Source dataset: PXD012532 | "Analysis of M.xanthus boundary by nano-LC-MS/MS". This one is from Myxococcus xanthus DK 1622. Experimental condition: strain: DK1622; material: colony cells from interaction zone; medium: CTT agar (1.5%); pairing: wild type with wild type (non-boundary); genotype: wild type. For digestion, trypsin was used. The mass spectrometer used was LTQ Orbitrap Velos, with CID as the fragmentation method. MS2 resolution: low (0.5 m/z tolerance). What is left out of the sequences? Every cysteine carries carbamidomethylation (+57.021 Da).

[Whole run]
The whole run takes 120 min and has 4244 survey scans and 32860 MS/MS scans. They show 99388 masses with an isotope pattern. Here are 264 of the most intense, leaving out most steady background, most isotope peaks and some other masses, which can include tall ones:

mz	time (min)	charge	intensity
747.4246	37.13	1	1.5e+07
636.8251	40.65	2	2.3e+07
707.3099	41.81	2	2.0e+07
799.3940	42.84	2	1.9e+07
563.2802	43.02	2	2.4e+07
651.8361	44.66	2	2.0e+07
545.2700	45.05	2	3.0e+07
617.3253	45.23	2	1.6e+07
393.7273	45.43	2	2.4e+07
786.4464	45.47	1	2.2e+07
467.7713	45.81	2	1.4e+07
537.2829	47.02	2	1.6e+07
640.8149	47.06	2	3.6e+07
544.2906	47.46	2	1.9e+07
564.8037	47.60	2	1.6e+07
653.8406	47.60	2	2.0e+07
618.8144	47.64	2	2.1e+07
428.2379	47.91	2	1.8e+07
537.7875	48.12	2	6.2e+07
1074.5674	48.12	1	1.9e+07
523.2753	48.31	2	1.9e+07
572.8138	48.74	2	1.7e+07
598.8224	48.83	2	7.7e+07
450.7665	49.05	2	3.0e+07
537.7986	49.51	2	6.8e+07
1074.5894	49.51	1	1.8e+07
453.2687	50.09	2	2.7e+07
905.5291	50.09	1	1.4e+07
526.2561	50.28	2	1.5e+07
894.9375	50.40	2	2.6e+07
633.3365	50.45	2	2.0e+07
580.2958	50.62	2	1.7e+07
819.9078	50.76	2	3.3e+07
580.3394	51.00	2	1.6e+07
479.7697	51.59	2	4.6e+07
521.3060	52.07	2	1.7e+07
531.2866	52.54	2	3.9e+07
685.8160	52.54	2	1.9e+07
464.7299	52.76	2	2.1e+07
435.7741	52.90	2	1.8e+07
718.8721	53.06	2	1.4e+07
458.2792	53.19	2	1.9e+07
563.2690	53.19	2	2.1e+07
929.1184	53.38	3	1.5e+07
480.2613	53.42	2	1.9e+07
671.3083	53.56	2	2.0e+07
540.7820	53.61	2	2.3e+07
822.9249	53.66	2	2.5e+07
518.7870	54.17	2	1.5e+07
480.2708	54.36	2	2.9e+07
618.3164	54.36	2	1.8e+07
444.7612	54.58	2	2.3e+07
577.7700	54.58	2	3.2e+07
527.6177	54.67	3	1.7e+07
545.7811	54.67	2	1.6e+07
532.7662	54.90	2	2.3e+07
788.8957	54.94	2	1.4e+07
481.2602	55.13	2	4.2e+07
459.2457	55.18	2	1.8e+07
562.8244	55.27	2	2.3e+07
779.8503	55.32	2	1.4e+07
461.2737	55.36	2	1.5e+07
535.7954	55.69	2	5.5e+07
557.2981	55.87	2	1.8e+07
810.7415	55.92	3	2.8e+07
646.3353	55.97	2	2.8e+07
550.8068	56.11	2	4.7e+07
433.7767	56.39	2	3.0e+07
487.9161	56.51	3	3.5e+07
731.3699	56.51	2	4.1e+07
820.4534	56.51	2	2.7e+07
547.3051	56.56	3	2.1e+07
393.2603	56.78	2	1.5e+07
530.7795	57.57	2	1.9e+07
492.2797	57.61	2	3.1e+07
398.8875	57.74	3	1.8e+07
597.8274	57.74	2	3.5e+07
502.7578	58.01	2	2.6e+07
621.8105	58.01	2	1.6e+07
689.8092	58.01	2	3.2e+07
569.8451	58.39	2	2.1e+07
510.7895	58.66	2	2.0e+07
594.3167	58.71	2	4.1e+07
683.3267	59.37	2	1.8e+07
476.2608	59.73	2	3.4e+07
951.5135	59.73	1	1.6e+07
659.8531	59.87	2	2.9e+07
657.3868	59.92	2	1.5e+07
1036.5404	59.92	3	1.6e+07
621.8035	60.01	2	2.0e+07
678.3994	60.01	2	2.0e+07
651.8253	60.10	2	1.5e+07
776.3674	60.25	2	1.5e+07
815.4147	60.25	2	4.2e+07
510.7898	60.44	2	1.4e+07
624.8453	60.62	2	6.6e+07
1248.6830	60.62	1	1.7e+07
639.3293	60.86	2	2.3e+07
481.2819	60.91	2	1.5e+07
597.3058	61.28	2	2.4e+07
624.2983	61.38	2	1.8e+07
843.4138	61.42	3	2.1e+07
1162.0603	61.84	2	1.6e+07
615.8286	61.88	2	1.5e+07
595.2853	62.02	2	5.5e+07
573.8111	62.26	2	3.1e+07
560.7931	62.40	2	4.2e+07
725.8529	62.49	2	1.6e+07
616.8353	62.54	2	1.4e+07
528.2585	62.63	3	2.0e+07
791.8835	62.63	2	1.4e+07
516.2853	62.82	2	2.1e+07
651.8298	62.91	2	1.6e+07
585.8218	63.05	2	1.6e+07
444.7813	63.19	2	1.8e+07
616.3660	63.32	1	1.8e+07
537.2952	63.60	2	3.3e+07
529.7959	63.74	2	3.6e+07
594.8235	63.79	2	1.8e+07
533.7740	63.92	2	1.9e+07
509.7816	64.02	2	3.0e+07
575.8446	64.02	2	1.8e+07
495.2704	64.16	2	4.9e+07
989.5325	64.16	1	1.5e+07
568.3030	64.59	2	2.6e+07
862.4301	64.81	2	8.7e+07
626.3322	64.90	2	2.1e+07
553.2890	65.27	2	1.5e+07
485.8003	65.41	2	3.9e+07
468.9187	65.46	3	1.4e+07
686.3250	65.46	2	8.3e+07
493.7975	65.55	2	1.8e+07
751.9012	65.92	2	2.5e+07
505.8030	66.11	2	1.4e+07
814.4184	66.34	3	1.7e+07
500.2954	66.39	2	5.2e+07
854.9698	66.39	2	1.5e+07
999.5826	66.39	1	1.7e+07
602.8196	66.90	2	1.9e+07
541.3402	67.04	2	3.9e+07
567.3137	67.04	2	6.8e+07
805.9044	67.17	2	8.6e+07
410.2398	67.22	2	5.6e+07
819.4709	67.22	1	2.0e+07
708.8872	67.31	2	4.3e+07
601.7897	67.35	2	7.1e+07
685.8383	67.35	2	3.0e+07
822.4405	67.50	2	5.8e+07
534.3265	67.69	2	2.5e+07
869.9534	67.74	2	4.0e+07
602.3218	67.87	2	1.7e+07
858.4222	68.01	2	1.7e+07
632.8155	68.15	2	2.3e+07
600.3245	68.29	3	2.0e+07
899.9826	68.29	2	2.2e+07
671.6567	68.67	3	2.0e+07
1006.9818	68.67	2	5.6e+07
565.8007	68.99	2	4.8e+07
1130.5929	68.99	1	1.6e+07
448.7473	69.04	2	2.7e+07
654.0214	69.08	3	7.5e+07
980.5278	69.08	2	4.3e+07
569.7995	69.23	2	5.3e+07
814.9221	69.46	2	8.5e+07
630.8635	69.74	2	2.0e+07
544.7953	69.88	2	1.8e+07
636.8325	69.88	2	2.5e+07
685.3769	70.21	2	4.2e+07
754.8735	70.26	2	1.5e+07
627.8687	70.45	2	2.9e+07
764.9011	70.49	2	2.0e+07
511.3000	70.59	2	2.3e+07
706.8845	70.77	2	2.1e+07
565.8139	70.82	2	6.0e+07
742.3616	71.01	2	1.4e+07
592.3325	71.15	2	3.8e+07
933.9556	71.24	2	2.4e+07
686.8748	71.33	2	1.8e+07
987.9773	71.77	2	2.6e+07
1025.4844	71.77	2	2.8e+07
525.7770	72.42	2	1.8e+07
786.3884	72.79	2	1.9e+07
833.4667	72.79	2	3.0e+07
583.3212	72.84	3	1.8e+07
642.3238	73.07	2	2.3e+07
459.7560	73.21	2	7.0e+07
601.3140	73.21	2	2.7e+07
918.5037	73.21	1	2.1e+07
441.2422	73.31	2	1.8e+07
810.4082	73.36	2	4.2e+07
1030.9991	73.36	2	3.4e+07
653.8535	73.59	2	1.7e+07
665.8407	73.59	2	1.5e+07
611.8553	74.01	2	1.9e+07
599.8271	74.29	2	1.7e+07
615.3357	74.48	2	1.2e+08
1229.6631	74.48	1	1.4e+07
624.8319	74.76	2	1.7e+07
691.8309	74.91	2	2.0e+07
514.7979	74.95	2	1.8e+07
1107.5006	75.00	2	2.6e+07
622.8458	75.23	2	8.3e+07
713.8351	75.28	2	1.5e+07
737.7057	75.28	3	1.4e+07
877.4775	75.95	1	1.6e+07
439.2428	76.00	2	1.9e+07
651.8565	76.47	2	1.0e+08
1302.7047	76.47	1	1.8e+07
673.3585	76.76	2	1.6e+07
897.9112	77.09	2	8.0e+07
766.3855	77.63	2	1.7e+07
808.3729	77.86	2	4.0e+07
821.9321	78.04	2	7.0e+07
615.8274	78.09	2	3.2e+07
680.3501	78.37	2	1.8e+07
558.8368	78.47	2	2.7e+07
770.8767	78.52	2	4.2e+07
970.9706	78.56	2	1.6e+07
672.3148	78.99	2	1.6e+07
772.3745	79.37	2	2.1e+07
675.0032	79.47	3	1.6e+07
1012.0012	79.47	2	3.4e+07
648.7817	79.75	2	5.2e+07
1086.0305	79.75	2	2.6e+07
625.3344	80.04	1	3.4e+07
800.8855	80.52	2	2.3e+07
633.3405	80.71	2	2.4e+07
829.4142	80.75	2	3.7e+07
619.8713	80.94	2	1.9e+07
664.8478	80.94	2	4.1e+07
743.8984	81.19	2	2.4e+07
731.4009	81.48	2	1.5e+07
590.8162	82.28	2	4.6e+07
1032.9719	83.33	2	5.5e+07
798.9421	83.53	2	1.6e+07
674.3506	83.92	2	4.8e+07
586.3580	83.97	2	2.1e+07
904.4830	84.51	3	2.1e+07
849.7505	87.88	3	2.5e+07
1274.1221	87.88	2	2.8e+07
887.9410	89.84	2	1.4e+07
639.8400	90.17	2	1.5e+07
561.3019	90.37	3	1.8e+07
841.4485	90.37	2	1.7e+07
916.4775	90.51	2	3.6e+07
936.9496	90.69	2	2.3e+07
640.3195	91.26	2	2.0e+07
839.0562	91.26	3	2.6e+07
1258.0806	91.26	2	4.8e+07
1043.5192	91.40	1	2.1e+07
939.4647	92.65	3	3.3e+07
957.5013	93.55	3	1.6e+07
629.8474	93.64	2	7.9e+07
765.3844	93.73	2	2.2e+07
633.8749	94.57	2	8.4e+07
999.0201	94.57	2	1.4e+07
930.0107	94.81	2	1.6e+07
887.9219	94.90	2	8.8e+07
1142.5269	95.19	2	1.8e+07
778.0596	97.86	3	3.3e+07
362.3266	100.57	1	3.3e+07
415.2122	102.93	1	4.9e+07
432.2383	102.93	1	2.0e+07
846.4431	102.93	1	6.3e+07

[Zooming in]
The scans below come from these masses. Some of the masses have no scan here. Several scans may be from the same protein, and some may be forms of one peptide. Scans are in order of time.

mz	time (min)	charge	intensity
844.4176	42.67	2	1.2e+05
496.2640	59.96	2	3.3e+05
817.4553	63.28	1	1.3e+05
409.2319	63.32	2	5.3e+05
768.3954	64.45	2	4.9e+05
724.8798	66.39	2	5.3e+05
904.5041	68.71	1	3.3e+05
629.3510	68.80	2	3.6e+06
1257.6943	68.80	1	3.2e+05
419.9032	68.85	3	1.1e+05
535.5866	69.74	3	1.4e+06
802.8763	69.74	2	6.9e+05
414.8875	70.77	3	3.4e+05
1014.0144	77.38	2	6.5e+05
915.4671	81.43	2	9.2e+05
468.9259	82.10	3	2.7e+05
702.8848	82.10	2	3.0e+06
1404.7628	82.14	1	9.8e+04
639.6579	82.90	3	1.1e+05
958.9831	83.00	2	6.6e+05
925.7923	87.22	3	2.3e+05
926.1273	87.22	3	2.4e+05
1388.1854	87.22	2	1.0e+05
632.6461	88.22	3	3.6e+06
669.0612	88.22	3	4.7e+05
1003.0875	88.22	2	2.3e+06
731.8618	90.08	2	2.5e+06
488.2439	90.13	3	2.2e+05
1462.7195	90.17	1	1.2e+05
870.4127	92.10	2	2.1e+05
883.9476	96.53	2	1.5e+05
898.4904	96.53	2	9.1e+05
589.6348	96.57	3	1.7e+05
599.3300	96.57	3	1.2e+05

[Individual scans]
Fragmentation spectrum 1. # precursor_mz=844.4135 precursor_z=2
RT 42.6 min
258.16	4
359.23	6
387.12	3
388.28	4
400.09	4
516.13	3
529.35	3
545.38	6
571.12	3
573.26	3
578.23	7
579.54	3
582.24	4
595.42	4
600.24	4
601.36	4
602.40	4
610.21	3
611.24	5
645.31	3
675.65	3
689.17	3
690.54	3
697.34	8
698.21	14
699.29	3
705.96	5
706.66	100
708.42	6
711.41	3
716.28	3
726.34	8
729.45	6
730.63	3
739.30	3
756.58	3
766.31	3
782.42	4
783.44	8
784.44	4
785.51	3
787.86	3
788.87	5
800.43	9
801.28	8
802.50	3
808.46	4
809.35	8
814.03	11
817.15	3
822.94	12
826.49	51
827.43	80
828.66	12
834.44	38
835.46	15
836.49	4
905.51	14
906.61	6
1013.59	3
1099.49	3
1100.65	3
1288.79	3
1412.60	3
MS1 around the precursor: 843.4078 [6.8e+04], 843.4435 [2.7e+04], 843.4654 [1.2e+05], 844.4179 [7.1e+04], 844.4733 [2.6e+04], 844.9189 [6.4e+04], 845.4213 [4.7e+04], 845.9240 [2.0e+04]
Ranking:
1. LYPNTGHAPHAEQPR: 0.99
Protein: Hydrolase, alpha/beta fold family (MXAN_0201, Q1DFU0)
Peaks accounted for:
y3	400.09
y4	529.35
y5	600.24
y7	834.44
y8	905.51
y10	1099.49
y13++	706.66
b7	783.44
b12	1288.79
y5-H2O	582.24
b7-NH3	766.31
a8	826.49
b7 isotope	784.44
y8 isotope	906.61
y10 isotope	1100.65

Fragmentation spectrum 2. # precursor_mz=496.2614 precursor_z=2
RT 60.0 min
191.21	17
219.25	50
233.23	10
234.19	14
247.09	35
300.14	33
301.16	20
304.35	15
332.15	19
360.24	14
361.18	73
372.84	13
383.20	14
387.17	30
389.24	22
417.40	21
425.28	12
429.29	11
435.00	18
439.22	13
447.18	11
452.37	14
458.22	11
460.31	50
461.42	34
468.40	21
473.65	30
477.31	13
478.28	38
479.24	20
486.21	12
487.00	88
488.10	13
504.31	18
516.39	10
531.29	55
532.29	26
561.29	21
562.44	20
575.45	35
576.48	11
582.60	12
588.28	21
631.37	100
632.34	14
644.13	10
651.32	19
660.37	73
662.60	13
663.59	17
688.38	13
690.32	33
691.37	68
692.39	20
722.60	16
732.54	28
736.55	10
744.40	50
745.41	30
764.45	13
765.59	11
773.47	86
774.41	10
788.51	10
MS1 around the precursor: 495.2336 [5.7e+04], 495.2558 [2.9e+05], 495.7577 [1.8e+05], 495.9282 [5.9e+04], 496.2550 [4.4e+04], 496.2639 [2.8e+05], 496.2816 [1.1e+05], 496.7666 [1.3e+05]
Ranking:
1. AFLEAVGER: 0.99
Protein: Hydrolase, alpha/beta fold family (MXAN_0201, Q1DFU0)
Peaks accounted for:
y3	361.18
y4	460.31
y5	531.29
y6	660.37
y7	773.47
b2	219.25
b3	332.15
b6	631.37
b7	688.38
a2	191.21
precursor-H2O++	487.00
b6 isotope	632.34
y7 isotope	774.41

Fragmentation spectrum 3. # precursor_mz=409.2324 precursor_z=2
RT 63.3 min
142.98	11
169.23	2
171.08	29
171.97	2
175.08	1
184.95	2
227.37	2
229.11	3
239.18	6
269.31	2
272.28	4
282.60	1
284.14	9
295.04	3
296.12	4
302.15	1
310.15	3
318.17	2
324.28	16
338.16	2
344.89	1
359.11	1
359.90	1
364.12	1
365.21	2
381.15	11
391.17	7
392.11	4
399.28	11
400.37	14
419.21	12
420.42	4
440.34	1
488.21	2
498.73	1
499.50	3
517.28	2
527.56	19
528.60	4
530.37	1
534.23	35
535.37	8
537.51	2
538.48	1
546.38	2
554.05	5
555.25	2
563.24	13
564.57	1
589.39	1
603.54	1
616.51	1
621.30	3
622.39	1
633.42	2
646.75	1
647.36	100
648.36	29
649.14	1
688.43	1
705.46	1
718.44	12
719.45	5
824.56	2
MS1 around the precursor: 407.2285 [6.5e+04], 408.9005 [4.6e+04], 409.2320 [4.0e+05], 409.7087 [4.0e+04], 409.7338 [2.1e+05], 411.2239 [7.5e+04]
Ranking:
1. VALDFPR: 0.99
Protein: Hydrolase, alpha/beta fold family (MXAN_0201, Q1DFU0)
Peaks accounted for:
y2	272.28
y3	419.21
y4	534.23
y5	647.36
y5++	324.28
y6	718.44
b2	171.08
b3	284.14
b4	399.28
b4-H2O	381.15
a2	142.98
precursor-H2O++	400.37
y4 isotope	535.37
y5 isotope	648.36
y6 isotope	719.45

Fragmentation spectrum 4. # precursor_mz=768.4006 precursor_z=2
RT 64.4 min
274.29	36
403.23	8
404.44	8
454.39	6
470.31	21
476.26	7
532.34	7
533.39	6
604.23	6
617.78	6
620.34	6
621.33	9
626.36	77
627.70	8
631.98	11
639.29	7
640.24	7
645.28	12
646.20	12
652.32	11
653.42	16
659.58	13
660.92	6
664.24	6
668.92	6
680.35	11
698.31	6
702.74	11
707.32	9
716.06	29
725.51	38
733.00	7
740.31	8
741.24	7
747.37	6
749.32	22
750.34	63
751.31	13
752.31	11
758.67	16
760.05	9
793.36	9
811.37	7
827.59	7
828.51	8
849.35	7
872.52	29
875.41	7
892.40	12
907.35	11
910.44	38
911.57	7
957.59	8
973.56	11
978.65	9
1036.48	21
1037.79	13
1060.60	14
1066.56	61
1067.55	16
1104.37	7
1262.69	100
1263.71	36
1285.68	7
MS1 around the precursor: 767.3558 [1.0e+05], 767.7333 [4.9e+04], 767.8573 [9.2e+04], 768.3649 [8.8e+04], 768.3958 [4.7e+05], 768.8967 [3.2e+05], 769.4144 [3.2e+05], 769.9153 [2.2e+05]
Ranking:
1. AFQESTFVRPVPAS: 0.99
Protein: Hydrolase, alpha/beta fold family (MXAN_0201, Q1DFU0)
Peaks accounted for:
y3	274.29
y5	470.31
y6	626.36
y7	725.51
y8	872.52
y9	973.56
y10	1060.60
y12++	659.58
y13++	733.00
b4	476.26
b6	664.24
b7	811.37
b8	910.44
b9	1066.56
b11	1262.69
b11++	631.98
b12++	680.35
b13++	716.06
b7-H2O	793.36
b8-H2O	892.40
b8 isotope	911.57
b9 isotope	1067.55
b11 isotope	1263.71

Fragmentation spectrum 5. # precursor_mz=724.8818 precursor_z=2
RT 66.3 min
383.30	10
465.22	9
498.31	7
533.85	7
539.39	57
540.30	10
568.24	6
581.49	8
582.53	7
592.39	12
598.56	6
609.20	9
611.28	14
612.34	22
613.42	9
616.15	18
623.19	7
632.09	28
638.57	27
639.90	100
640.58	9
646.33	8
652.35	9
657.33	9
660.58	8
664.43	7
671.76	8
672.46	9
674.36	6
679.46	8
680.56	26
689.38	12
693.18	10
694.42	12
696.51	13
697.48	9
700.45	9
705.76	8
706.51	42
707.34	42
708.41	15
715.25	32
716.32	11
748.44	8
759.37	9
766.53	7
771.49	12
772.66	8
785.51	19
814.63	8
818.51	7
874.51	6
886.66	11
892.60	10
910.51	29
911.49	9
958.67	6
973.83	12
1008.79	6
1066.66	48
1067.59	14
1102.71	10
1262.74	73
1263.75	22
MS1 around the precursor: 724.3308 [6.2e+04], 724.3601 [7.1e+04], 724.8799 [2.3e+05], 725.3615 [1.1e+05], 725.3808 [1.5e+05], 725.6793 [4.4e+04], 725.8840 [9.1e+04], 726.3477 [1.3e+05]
Compared with scan 4, this peptide measures about 87.04 Da lighter. The peaks in common include scan 4's b6, b8, b9, b11 and b11++. Shifted by that mass: scan 4's y5 to 383.30 (y4 here), y6 to 539.39 (y5 here), y7 to 638.57 (y6 here), y8 to 785.51 (y7 here), y9 to 886.66 (y8 here).
Ranking:
1. AFQESTFVRPVPA: 0.99
Protein: Hydrolase, alpha/beta fold family (MXAN_0201, Q1DFU0)
Peaks accounted for:
y4	383.30
y5	539.39
y6	638.57
y7	785.51
y8	886.66
y10	1102.71
y11++	616.15
y12++	689.38
b6	664.43
b8	910.51
b9	1066.66
b9++	533.85
b11	1262.74
b11++	632.09
b6-H2O	646.33
b8-H2O	892.60
b12++ or y12-H2O++	680.56
y5 isotope	540.30
b8 isotope	911.49
b9 isotope	1067.59
b11 isotope	1263.75

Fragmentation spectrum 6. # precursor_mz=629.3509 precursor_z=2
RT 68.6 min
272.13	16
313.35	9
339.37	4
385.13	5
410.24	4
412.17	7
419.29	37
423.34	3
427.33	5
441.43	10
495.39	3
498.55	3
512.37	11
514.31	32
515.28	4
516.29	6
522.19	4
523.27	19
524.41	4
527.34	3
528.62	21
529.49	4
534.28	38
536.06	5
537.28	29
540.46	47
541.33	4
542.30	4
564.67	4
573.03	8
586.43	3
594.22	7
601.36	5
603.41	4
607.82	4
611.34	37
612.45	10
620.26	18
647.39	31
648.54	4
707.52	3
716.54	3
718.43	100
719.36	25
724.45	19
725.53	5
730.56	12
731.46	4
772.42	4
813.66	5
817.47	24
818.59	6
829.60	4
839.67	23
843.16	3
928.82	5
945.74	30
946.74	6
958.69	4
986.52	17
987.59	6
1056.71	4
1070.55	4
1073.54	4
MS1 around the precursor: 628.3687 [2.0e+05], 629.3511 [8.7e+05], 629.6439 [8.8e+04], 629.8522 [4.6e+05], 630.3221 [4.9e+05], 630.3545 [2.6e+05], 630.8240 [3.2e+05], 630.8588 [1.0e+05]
Against scan 3, this peptide measures about 440.24 Da heavier. The peaks in common include scan 3's y2, y3, y4, y5 and y6. Moved by the same mass: that scan's b2 to 611.34 (b6 here), b3 to 724.45 (b7 here), b4 to 839.67 (b8 here).
Ranking:
1. IAQQVALDFPR: 0.99
Protein: Hydrolase, alpha/beta fold family (MXAN_0201, Q1DFU0)
Peaks accounted for:
y2	272.13
y3	419.29
y4	534.28
y5	647.39
y6	718.43
y7	817.47
y8	945.74
y9	1073.54
y9++	537.28
b3	313.35
b4	441.43
b5	540.46
b6	611.34
b7	724.45
b8	839.67
b9	986.52
y4-H2O	516.29
y9-H2O++	528.62
b4-H2O	423.34
b5-H2O	522.19
b5-NH3	523.27
b7-NH3	707.52
a5	512.37
precursor-H2O++	620.26
b5-NH3 isotope	524.41
b5 isotope	541.33
b6 isotope	612.45
y5 isotope	648.54
y6 isotope	719.36
b7 isotope	725.53
y7 isotope	818.59
y8 isotope	946.74
b9 isotope	987.59

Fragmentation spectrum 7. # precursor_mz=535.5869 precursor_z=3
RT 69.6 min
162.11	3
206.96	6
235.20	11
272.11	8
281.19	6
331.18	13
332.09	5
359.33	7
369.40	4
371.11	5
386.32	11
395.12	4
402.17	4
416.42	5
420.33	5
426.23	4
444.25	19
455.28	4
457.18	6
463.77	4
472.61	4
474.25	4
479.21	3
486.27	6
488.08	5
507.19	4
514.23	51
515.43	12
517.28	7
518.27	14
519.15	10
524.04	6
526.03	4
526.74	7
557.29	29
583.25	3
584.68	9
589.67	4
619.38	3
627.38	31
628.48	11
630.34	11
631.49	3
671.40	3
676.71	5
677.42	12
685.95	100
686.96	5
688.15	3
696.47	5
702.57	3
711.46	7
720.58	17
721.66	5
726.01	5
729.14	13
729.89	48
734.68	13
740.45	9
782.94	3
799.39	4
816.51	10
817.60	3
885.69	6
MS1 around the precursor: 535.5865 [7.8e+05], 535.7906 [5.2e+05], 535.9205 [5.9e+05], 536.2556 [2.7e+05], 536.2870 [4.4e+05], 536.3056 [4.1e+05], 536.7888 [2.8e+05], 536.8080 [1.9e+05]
Ranking:
1. FSDSNHTWDLNLR: 0.99
Protein: Hydrolase, alpha/beta fold family (MXAN_0201, Q1DFU0)
Peaks accounted for:
y3	402.17
y5	630.34
y6	816.51
y9++	584.68
y11++	685.95
b2	235.20
y12-H2O++	720.58
b7-H2O++	386.32
y5 isotope	631.49
y6 isotope	817.60

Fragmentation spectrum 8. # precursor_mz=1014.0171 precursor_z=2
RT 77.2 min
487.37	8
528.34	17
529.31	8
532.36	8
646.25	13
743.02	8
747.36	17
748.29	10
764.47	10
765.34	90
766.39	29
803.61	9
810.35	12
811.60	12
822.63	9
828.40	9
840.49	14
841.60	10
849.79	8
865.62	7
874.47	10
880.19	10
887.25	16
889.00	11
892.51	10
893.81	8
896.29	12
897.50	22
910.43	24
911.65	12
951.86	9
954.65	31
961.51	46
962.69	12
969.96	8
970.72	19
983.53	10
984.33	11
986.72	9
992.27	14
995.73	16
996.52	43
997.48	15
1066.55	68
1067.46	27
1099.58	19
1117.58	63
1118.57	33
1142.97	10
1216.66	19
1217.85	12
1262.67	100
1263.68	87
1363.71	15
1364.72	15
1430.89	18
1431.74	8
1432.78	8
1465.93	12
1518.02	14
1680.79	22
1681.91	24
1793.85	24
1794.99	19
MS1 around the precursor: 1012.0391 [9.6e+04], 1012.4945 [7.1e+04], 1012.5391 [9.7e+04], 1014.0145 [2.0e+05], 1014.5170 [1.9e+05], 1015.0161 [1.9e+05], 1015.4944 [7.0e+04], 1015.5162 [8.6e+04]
Relative to scan 4, this peptide measures about 491.23 Da heavier. Shared peaks include scan 4's b8, b9 and b11. Shifted by that mass: scan 4's y3 to 765.34 (y7 here), y5 to 961.51 (y9 here), y6 to 1117.58 (y10 here), y7 to 1216.66 (y11 here), y8 to 1363.71 (y12 here).
Ranking:
1. AFQESTFVRPVPASYINT: 0.99
Protein: Hydrolase, alpha/beta fold family (MXAN_0201, Q1DFU0)
Peaks accounted for:
y7	765.34
y9	961.51
y10	1117.58
y11	1216.66
y12	1363.71
b8	910.43
b9	1066.55
b11	1262.67
b16	1793.85
b16++	897.50
b17++	954.65
y7-H2O	747.36
y10-H2O	1099.58
b6-H2O	646.25
b8-H2O	892.51
b15 or y15	1680.79
y7-H2O isotope	748.29
y7 isotope	766.39
y9 isotope	962.69
b9 isotope	1067.46
y10 isotope	1118.57
y11 isotope	1217.85
b11 isotope	1263.68
y12 isotope	1364.72
b16 isotope	1794.99

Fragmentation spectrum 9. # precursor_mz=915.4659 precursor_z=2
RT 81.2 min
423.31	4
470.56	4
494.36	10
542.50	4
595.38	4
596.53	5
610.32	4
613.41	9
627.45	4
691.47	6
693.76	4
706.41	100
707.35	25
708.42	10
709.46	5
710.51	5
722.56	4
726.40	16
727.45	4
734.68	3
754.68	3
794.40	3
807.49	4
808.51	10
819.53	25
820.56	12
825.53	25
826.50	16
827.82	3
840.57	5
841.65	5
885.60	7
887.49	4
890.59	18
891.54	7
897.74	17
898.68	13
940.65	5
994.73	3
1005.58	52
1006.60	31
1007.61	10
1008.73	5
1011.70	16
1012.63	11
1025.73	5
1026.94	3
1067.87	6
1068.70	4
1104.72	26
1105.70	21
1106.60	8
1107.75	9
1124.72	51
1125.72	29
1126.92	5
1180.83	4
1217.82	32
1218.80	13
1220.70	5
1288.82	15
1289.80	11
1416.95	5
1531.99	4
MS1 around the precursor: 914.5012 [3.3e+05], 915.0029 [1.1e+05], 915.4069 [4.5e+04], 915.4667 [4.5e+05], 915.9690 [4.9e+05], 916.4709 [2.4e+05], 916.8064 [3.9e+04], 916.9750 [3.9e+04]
Ranking:
1. VADQQALVDALPDAEFK: 0.99
Protein: Hydrolase, alpha/beta fold family (MXAN_0201, Q1DFU0)
Peaks accounted for:
y3	423.31
y4	494.36
y6	706.41
y7	819.53
y8	890.59
y9	1005.58
y10	1104.72
y11	1217.82
y12	1288.82
y13	1416.95
b5	542.50
b6	613.41
b7	726.40
b8	825.53
b9	940.65
b10	1011.70
b11	1124.72
b6-H2O	595.38
b8-H2O	807.49
b8-NH3	808.51
b10-NH3	994.73
b11-NH3	1107.75
y6 isotope	707.35
b7 isotope	727.45
y7 isotope	820.56
b8 isotope	826.50
y8 isotope	891.54
y9 isotope	1006.60
b10 isotope	1012.63
y10 isotope	1105.70
b11 isotope	1125.72
y11 isotope	1218.80
y12 isotope	1289.80

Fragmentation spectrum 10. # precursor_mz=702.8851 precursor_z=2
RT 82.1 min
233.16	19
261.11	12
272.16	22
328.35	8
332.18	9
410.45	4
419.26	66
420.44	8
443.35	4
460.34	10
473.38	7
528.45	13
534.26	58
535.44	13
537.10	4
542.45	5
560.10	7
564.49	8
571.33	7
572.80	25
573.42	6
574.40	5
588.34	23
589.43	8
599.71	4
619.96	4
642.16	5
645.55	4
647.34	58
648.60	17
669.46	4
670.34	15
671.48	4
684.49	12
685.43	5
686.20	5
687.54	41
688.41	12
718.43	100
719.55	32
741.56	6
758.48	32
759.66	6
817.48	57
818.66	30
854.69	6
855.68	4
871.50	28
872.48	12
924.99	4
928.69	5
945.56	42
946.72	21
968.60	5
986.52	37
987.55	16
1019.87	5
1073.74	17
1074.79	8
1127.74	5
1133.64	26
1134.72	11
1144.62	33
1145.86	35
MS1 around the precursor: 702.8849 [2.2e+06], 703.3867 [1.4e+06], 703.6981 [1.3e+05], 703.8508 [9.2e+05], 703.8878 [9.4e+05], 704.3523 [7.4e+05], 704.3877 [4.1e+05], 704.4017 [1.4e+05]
Relative to scan 6, this peptide measures about 147.07 Da heavier. The peaks in common include scan 6's y2, y3, y4, y5, y6, y7, y8 and y9. Moved by the same mass: scan 6's b3 to 460.34 (b4 here), b4 to 588.34 (b5 here), b5 to 687.54 (b6 here), b6 to 758.48 (b7 here), b7 to 871.50 (b8 here).
Ranking:
1. FIAQQVALDFPR: 0.99
Protein: Hydrolase, alpha/beta fold family (MXAN_0201, Q1DFU0)
Peaks accounted for:
y2	272.16
y3	419.26
y4	534.26
y5	647.34
y6	718.43
y7	817.48
y8	945.56
y8++	473.38
y9	1073.74
y10	1144.62
y10++	572.80
b2	261.11
b3	332.18
b4	460.34
b5	588.34
b6	687.54
b7	758.48
b8	871.50
b9	986.52
b10	1133.64
y9-H2O++	528.45
b4-NH3	443.35
b5-NH3	571.33
b6-H2O	669.46
b6-NH3	670.34
b7-NH3	741.56
b9-H2O	968.60
a2	233.16
y3 isotope	420.44
y4 isotope	535.44
b5 isotope	589.43
b6-NH3 isotope	671.48
b6 isotope	688.41
y6 isotope	719.55
b7 isotope	759.66
y7 isotope	818.66
b8 isotope	872.48
y8 isotope	946.72
b9 isotope	987.55
y9 isotope	1074.79
b10 isotope	1134.72

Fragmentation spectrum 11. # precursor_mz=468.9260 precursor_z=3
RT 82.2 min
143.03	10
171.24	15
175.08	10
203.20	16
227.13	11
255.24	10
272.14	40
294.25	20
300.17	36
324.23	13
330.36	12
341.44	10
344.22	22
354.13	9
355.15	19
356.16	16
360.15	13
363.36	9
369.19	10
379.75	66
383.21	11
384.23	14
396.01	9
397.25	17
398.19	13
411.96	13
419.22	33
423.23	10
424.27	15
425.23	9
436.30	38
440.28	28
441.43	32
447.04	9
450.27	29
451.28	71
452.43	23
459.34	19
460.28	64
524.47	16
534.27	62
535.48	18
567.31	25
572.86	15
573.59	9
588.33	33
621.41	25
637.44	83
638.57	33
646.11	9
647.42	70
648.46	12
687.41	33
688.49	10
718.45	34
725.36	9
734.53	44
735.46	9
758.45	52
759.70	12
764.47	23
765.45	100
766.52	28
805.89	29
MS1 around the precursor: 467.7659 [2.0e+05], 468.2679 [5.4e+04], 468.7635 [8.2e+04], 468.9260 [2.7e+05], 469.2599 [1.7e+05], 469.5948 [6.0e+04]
The same neutral mass as scan 10, at another charge and at about the same time. Recurring here: scan 10's b6, b7, y2, y3, y4, y5, y6 and y10++.
Ranking:
1. FIAQQVALDFPR: 0.99
Protein: Hydrolase, alpha/beta fold family (MXAN_0201, Q1DFU0)
Peaks accounted for:
y1	175.08
y2	272.14
y3	419.22
y4	534.27
y5	647.42
y5++	324.23
y6	718.45
y10++	572.86
b4	460.28
b5	588.33
b6	687.41
b6++	344.22
b7	758.45
b7++	379.75
b8++	436.30
b10++	567.31
y5 isotope	648.46
b6 isotope	688.49

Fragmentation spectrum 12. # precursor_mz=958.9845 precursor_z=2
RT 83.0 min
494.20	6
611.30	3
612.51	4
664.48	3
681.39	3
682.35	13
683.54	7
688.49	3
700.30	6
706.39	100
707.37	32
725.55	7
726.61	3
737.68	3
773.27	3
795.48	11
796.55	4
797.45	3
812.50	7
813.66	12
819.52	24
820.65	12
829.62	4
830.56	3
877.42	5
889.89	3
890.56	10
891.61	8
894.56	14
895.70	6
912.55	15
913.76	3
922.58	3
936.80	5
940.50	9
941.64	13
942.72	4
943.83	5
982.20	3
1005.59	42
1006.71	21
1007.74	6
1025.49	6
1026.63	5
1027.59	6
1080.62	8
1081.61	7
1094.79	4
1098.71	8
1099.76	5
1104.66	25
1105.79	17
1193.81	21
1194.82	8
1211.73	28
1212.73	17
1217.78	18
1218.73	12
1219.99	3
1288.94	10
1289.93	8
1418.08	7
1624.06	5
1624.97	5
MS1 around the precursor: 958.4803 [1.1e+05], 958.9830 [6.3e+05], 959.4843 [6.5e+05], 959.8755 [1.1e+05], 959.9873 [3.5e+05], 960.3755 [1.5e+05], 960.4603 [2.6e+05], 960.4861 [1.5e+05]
Compared with scan 9, this peptide measures about 87.04 Da heavier. Recurring here: that scan's y6, y7, y8, y9, y10, y11 and y12. Moved by the same mass: scan 9's b7 to 813.66 (b8 here), b8 to 912.55 (b9 here), b9 to 1027.59 (b10 here), b10 to 1098.71 (b11 here), b11 to 1211.73 (b12 here).
Ranking:
1. SVADQQALVDALPDAEFK: 0.99
Protein: Hydrolase, alpha/beta fold family (MXAN_0201, Q1DFU0)
Peaks accounted for:
y6	706.39
y7	819.52
y8	890.56
y9	1005.59
y10	1104.66
y11	1217.78
y12	1288.94
b8	813.66
b9	912.55
b10	1027.59
b11	1098.71
b12	1211.73
y6-H2O	688.49
b6-H2O	611.30
b6-NH3	612.51
b7-H2O	682.35
b8-H2O	795.48
b9-H2O	894.56
b11-H2O	1080.62
b12-H2O	1193.81
y6 isotope	707.37
y7 isotope	820.65
y8 isotope	891.61
b9-H2O isotope	895.70
y9 isotope	1006.71
b11 isotope	1099.76
y10 isotope	1105.79
b12 isotope	1212.73
y11 isotope	1218.73
y12 isotope	1289.93

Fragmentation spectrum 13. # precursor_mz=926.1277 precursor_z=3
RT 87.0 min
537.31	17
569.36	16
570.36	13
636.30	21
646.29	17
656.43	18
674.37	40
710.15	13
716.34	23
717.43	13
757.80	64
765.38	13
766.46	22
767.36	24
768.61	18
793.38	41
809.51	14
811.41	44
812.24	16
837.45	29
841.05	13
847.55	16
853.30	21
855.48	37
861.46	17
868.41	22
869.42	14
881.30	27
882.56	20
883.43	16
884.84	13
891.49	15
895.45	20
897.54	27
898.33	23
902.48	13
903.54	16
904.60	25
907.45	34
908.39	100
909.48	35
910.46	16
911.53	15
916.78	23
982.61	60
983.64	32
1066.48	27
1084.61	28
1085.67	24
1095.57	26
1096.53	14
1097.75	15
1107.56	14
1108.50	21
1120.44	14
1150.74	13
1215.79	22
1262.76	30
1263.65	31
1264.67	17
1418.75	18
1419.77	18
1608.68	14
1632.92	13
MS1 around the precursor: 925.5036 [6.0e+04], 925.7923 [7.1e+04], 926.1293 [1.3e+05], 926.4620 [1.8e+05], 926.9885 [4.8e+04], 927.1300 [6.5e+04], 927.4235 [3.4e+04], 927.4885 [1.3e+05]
Ranking:
1. AFQESTFVR(+0.98)PVPASYINTMVSESSK: 0.45
2. AFQESTFVRPVPASYINTMVSESSK with an M+1 precursor: 0.35
3. AFQESTFVRPVPASYIN(+0.98)TMVSESSK: 0.15
Protein: Hydrolase, alpha/beta fold family (MXAN_0201, Q1DFU0)
Peaks accounted for (best match):
y5	537.31
y7	767.36
y8	868.41
y9	982.61
y10	1095.57
y14++	757.80
y16++	855.48
y20++	1107.56
y22++	1215.79
b7	811.41
b11	1263.65
b13++	716.34
b20++	1120.44
b6-H2O	646.29
b7-H2O	793.38
y6 or a6	636.30
b7 isotope	812.24
y8 isotope	869.42
y10 isotope	1096.53
b11 isotope	1264.67

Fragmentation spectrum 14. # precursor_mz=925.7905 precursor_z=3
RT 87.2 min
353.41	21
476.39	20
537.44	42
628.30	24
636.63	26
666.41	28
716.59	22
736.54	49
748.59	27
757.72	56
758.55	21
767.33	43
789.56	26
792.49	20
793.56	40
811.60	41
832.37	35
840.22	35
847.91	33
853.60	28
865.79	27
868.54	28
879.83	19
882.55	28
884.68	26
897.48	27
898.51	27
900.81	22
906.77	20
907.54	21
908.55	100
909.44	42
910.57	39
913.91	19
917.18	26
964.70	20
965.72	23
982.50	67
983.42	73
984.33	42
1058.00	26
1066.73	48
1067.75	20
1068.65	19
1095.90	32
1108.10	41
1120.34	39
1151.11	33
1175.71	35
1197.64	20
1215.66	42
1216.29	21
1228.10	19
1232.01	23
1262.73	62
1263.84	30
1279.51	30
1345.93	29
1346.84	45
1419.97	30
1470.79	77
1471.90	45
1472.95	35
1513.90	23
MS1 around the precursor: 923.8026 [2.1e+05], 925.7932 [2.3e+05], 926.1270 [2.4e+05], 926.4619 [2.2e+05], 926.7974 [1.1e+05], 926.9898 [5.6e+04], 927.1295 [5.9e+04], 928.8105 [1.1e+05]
Relative to scan 8, the neutral mass is about 748.33 Da heavier. Shared peaks include that scan's b9, b11 and b16++. Moved by the same mass: scan 8's y7 to 1513.90 (y14 here).
Ranking:
1. AFQESTFVRPVPASYINTMVSESSK: 0.99
Protein: Hydrolase, alpha/beta fold family (MXAN_0201, Q1DFU0)
Peaks accounted for:
y5	537.44
y6	636.63
y7	767.33
y8	868.54
y9	982.50
y10	1095.90
y12	1345.93
y14	1513.90
y14++	757.72
y18++	983.42
y23++	1279.51
b4	476.39
b7	811.60
b9	1066.73
b11	1262.73
b16++	897.48
b20++	1120.34
b22++	1228.10
y9-H2O	964.70
y14-H2O++	748.59
a8	882.55
b9 isotope	1067.75
b11 isotope	1263.84

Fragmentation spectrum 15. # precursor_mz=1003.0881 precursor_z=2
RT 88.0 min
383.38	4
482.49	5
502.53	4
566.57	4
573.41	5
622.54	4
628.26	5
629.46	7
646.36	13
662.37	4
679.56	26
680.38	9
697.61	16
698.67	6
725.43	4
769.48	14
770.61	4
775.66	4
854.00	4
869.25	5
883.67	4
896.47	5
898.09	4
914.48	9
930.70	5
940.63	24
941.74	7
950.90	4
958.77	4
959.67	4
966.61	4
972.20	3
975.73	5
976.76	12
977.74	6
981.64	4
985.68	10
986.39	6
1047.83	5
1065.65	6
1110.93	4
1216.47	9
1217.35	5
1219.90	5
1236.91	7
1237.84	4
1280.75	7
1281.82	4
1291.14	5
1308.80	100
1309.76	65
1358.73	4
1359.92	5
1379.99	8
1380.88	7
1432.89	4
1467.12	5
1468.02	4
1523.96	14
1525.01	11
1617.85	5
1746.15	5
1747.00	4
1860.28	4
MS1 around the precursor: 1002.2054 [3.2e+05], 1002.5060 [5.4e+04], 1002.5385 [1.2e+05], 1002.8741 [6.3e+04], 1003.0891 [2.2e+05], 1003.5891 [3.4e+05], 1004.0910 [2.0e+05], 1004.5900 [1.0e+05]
Ranking:
1. GLVLVGSAPTVAGNPVALELK: 0.99
Protein: Hydrolase, alpha/beta fold family (MXAN_0201, Q1DFU0)
Peaks accounted for:
y4	502.53
y5	573.41
y7	769.48
y8	883.67
y9	940.63
y11	1110.93
y13	1308.80
y14	1379.99
y16	1523.96
b4	383.38
b5	482.49
b8	697.61
b12	1065.65
b14	1236.91
b16	1432.89
b19	1746.15
b8-H2O	679.56
b11-H2O	976.76
b12-H2O	1047.83
b14-NH3	1219.90
y13-H2O++ or y13-NH3++	646.36
b8-H2O isotope	680.38
b8 isotope	698.67
y7 isotope	770.61
y9 isotope	941.74
b11-H2O isotope	977.74
b14 isotope	1237.84
y13 isotope	1309.76
y14 isotope	1380.88
y16 isotope	1525.01
b19 isotope	1747.00

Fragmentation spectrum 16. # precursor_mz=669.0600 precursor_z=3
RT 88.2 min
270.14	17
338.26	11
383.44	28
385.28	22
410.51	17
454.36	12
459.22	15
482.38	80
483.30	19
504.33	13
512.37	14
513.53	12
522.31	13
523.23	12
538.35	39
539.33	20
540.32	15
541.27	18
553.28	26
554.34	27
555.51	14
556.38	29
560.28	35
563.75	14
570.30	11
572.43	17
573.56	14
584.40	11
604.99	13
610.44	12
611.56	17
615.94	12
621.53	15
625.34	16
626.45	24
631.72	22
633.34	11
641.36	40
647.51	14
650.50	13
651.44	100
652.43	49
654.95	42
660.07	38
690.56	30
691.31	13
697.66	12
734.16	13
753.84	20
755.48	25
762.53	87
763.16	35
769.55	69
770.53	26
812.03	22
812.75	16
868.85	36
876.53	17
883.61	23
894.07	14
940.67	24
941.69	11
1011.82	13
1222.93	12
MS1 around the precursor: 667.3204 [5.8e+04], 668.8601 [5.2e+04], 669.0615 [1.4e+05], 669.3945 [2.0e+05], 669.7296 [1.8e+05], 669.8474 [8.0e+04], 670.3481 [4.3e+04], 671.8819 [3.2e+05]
The same neutral mass as scan 15, in a different charge state and at about the same time. Shared peaks include scan 15's b4, b5, y7, y8 and y9.
Ranking:
1. GLVLVGSAPTVAGNPVALELK: 0.99
Protein: Hydrolase, alpha/beta fold family (MXAN_0201, Q1DFU0)
Peaks accounted for:
y7	769.55
y7++	385.28
y8	883.61
y9	940.67
y13++	654.95
y14++	690.56
y15++	734.16
y16++	762.53
y17++	812.03
y18++	868.85
b4	383.44
b5	482.38
b7	626.45
a5	454.36
b5 isotope	483.30
y7 isotope	770.53
y9 isotope	941.69

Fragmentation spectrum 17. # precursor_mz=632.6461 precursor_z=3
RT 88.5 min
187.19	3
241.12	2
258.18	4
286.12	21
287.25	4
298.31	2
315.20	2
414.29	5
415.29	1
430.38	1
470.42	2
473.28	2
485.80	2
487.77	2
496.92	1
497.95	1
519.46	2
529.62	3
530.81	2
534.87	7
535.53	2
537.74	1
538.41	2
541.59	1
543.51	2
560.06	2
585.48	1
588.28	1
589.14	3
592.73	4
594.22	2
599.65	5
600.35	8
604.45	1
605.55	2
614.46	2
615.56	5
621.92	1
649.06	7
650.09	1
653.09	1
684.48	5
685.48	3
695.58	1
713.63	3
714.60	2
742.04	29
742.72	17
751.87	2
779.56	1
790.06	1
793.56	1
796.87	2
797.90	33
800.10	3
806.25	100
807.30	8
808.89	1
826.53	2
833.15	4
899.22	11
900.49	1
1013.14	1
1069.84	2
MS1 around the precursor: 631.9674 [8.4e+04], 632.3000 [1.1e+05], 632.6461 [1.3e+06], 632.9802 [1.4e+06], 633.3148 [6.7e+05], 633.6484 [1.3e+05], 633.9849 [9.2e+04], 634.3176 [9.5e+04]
Ranking:
1. VWQDALDGLLAEDHSAR: 0.99
Protein: Hydrolase, alpha/beta fold family (MXAN_0201, Q1DFU0)
Peaks accounted for:
y4	470.42
y10++	534.87
y11++	592.73
y12++	649.06
y13++	684.48
y14++	742.04
y15++	806.25
y16++	899.22
b2	286.12
b3	414.29
b5	600.35
a2	258.18
b3 isotope	415.29

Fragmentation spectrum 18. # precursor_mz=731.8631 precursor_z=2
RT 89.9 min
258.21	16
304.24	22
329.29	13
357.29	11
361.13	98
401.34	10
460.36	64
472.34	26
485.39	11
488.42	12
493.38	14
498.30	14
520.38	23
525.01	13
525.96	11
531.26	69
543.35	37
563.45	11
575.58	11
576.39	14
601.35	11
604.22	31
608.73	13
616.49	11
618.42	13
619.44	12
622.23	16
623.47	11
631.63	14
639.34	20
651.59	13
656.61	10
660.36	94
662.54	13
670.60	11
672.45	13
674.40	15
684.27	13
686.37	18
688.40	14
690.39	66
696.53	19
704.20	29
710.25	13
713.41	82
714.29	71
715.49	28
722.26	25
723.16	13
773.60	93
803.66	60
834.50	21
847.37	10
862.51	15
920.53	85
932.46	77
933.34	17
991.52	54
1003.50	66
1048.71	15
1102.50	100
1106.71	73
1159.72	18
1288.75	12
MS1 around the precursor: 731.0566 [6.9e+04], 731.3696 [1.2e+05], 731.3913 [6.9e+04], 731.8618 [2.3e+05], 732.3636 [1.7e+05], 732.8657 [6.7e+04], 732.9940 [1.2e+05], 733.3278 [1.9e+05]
Compared with scan 2, this peptide measures about 471.20 Da heavier. Shared peaks include that scan's y3, y4, y5, y6 and y7. Moved by the same mass: that scan's b2 to 690.39 (b7 here), b3 to 803.66 (b8 here), b6 to 1102.50 (b11 here), b7 to 1159.72 (b12 here).
Ranking:
1. AADVDAFLEAVGER: 0.99
Protein: Hydrolase, alpha/beta fold family (MXAN_0201, Q1DFU0)
Peaks accounted for:
y2	304.24
y3	361.13
y4	460.36
y5	531.26
y6	660.36
y7	773.60
y8	920.53
y9	991.52
y10	1106.71
y13++	696.53
b3	258.21
b4	357.29
b5	472.34
b6	543.35
b7	690.39
b8	803.66
b9	932.46
b10	1003.50
b11	1102.50
b12	1159.72
b13	1288.75
b7-H2O	672.45
a4	329.29
b9 isotope	933.34

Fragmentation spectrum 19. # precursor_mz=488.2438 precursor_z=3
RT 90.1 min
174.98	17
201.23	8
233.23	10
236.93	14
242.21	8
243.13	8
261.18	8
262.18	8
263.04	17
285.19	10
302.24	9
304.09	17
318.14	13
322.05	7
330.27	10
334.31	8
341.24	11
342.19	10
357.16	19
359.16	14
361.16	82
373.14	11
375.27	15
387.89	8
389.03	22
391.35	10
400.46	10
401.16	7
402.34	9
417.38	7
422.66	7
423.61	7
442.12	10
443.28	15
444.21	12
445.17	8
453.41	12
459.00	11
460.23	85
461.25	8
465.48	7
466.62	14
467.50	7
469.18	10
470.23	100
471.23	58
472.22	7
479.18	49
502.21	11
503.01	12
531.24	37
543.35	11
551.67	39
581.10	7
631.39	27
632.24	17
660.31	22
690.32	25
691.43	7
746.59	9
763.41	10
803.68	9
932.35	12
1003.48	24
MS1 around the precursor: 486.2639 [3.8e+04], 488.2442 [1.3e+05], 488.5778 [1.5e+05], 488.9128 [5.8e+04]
Same neutral mass as scan 18, in a different charge state and at about the same time. Shared peaks include that scan's b7, b9, b10, y2, y3, y4, y5 and y6.
Ranking:
1. AADVDAFLEAVGER: 0.99
Protein: Hydrolase, alpha/beta fold family (MXAN_0201, Q1DFU0)
Peaks accounted for:
y1	174.98
y2	304.09
y3	361.16
y4	460.23
y5	531.24
y6	660.31
b4	357.16
b5	472.22
b7	690.32
b8++	402.34
b9	932.35
b9++	466.62
b10	1003.48
b10++	502.21
b11++	551.67
b7 isotope	691.43

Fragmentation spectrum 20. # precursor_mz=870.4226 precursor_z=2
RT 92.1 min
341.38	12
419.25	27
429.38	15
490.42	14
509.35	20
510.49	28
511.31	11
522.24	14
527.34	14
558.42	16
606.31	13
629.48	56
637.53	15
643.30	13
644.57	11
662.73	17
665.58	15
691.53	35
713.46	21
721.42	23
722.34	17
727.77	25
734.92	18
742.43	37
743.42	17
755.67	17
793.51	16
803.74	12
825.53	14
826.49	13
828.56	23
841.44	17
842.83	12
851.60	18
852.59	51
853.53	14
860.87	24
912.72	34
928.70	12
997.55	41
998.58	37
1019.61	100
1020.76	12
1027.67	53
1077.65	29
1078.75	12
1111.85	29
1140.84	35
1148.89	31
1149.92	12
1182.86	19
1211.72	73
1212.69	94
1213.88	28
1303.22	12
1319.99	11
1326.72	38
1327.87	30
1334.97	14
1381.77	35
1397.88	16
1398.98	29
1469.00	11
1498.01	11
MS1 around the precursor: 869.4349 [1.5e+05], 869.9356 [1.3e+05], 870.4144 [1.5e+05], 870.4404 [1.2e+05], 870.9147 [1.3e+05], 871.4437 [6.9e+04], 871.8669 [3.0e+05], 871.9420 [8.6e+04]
Ranking:
1. VWQDALDGLLAEDHSA: 0.99
Protein: Hydrolase, alpha/beta fold family (MXAN_0201, Q1DFU0)
Peaks accounted for:
y4	429.38
y5	558.42
y6	629.48
y7	742.43
y9	912.72
y10	1027.67
y11	1140.84
y12	1211.72
y13	1326.72
b6	713.46
b7	828.56
b10	1111.85
b11	1182.86
y7 isotope	743.42
y13 isotope	1327.87

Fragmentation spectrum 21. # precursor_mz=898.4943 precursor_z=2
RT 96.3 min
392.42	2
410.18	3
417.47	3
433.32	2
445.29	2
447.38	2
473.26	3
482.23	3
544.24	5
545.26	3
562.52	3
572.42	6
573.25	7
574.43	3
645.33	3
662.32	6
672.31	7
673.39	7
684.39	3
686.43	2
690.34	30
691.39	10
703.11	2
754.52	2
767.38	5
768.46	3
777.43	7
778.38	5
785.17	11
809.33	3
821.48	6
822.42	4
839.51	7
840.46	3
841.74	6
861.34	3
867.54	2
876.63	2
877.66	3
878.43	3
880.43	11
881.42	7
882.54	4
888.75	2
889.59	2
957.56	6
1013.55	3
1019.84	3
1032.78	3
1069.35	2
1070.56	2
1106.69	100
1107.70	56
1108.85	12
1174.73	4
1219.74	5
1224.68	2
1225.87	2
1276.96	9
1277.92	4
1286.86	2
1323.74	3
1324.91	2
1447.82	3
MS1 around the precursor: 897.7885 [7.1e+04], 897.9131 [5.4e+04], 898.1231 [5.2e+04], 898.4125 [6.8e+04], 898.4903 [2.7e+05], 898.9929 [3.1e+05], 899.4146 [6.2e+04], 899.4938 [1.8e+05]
Ranking:
1. YVEQGLPLGPAVVFLHG: 0.99
Protein: Hydrolase, alpha/beta fold family (MXAN_0201, Q1DFU0)
Peaks accounted for:
y4	473.26
y5	572.42
y8	839.51
y11	1106.69
y12	1219.74
y13	1276.96
b6	690.34
b9	957.56
b12	1224.68
b13	1323.74
y8-H2O	821.48
b6-H2O	672.31
b6-NH3	673.39
a6	662.32
b6 isotope	691.39
y8-H2O isotope	822.42
y8 isotope	840.46
y11 isotope	1107.70
b12 isotope	1225.87
y13 isotope	1277.92
b13 isotope	1324.91

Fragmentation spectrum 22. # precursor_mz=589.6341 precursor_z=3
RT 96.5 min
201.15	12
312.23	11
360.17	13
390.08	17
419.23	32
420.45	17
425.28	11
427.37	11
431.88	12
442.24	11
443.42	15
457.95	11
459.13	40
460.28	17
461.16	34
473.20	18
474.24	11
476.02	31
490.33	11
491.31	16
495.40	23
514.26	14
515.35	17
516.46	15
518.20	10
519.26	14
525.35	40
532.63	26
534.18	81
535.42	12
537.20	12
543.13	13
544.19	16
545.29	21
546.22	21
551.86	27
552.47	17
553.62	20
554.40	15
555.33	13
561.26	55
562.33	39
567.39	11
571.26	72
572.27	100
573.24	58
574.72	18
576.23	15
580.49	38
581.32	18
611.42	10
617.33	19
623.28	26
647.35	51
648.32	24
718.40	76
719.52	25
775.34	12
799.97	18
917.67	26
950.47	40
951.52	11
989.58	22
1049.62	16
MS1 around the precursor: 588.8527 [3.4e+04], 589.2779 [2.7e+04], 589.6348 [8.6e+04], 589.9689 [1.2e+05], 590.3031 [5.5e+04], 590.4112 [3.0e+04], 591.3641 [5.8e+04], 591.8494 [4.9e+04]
Against scan 11, this peptide measures about 362.12 Da heavier. The peaks in common include that scan's y3, y4, y5 and y6. Moved by the same mass, divided by the ion's charge: scan 11's b5 to 950.47 (b9 here), b6 to 1049.62 (b10 here), b6++ to 525.35 (b10++ here), b7++ to 561.26 (b11++ here), b8++ to 617.33 (b12++ here).
Ranking:
1. SMGSFIAQQVALDFPR: 0.99
Protein: Hydrolase, alpha/beta fold family (MXAN_0201, Q1DFU0)
Peaks accounted for:
y3	419.23
y4	534.18
y5	647.35
y6	718.40
y8++	473.20
y9++	537.20
b6	623.28
b9	950.47
b9++	476.02
b10	1049.62
b10++	525.35
b11++	561.26
b12++	617.33
b11-H2O++	551.86
y5 isotope	648.32
y6 isotope	719.52
b9 isotope	951.52

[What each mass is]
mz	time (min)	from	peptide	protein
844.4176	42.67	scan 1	LYPNTGHAPHAEQPR	Hydrolase, alpha/beta fold family (Q1DFU0)
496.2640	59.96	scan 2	AFLEAVGER	Hydrolase, alpha/beta fold family (Q1DFU0)
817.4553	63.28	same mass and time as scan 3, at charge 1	VALDFPR	Hydrolase, alpha/beta fold family (Q1DFU0)
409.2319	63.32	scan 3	VALDFPR	Hydrolase, alpha/beta fold family (Q1DFU0)
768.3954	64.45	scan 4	AFQESTFVRPVPAS	Hydrolase, alpha/beta fold family (Q1DFU0)
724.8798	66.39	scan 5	AFQESTFVRPVPA	Hydrolase, alpha/beta fold family (Q1DFU0)
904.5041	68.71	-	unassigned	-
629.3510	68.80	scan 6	IAQQVALDFPR	Hydrolase, alpha/beta fold family (Q1DFU0)
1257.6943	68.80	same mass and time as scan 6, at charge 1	IAQQVALDFPR	Hydrolase, alpha/beta fold family (Q1DFU0)
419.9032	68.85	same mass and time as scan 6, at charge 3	IAQQVALDFPR	Hydrolase, alpha/beta fold family (Q1DFU0)
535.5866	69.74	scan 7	FSDSNHTWDLNLR	Hydrolase, alpha/beta fold family (Q1DFU0)
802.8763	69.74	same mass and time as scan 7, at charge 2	FSDSNHTWDLNLR	Hydrolase, alpha/beta fold family (Q1DFU0)
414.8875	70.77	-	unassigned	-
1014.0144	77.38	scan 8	AFQESTFVRPVPASYINT	Hydrolase, alpha/beta fold family (Q1DFU0)
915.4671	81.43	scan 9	VADQQALVDALPDAEFK	Hydrolase, alpha/beta fold family (Q1DFU0)
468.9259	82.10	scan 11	FIAQQVALDFPR	Hydrolase, alpha/beta fold family (Q1DFU0)
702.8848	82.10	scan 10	FIAQQVALDFPR	Hydrolase, alpha/beta fold family (Q1DFU0)
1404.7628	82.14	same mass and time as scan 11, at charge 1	FIAQQVALDFPR	Hydrolase, alpha/beta fold family (Q1DFU0)
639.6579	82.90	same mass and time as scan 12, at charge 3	SVADQQALVDALPDAEFK	Hydrolase, alpha/beta fold family (Q1DFU0)
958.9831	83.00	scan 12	SVADQQALVDALPDAEFK	Hydrolase, alpha/beta fold family (Q1DFU0)
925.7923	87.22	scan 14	AFQESTFVRPVPASYINTMVSESSK	Hydrolase, alpha/beta fold family (Q1DFU0)
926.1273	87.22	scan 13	AFQESTFVR(+0.98)PVPASYINTMVSESSK (modification uncertain)	Hydrolase, alpha/beta fold family (Q1DFU0)
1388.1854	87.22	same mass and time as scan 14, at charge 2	AFQESTFVRPVPASYINTMVSESSK	Hydrolase, alpha/beta fold family (Q1DFU0)
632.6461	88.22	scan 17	VWQDALDGLLAEDHSAR	Hydrolase, alpha/beta fold family (Q1DFU0)
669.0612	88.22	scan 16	GLVLVGSAPTVAGNPVALELK	Hydrolase, alpha/beta fold family (Q1DFU0)
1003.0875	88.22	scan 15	GLVLVGSAPTVAGNPVALELK	Hydrolase, alpha/beta fold family (Q1DFU0)
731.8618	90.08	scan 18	AADVDAFLEAVGER	Hydrolase, alpha/beta fold family (Q1DFU0)
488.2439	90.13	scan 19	AADVDAFLEAVGER	Hydrolase, alpha/beta fold family (Q1DFU0)
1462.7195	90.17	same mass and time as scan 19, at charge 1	AADVDAFLEAVGER	Hydrolase, alpha/beta fold family (Q1DFU0)
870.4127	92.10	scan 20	VWQDALDGLLAEDHSA	Hydrolase, alpha/beta fold family (Q1DFU0)
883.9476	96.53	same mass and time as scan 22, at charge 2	SMGSFIAQQVALDFPR	Hydrolase, alpha/beta fold family (Q1DFU0)
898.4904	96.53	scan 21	YVEQGLPLGPAVVFLHG	Hydrolase, alpha/beta fold family (Q1DFU0)
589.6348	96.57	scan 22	SMGSFIAQQVALDFPR	Hydrolase, alpha/beta fold family (Q1DFU0)
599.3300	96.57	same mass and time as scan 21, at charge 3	YVEQGLPLGPAVVFLHG	Hydrolase, alpha/beta fold family (Q1DFU0)

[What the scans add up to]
- Scans 1, 2, 3, 4, 5, 6, 7, 8, 9, 10, 11, 12, 13, 14, 15, 16, 17, 18, 19, 20, 21 and 22: 18 peptides of Hydrolase, alpha/beta fold family (MXAN_0201, Q1DFU0). These scans cover residues 63-92, 124-137, 145-160, 164-184, 201-225, 230-246 and 266-298 of its 314 residues.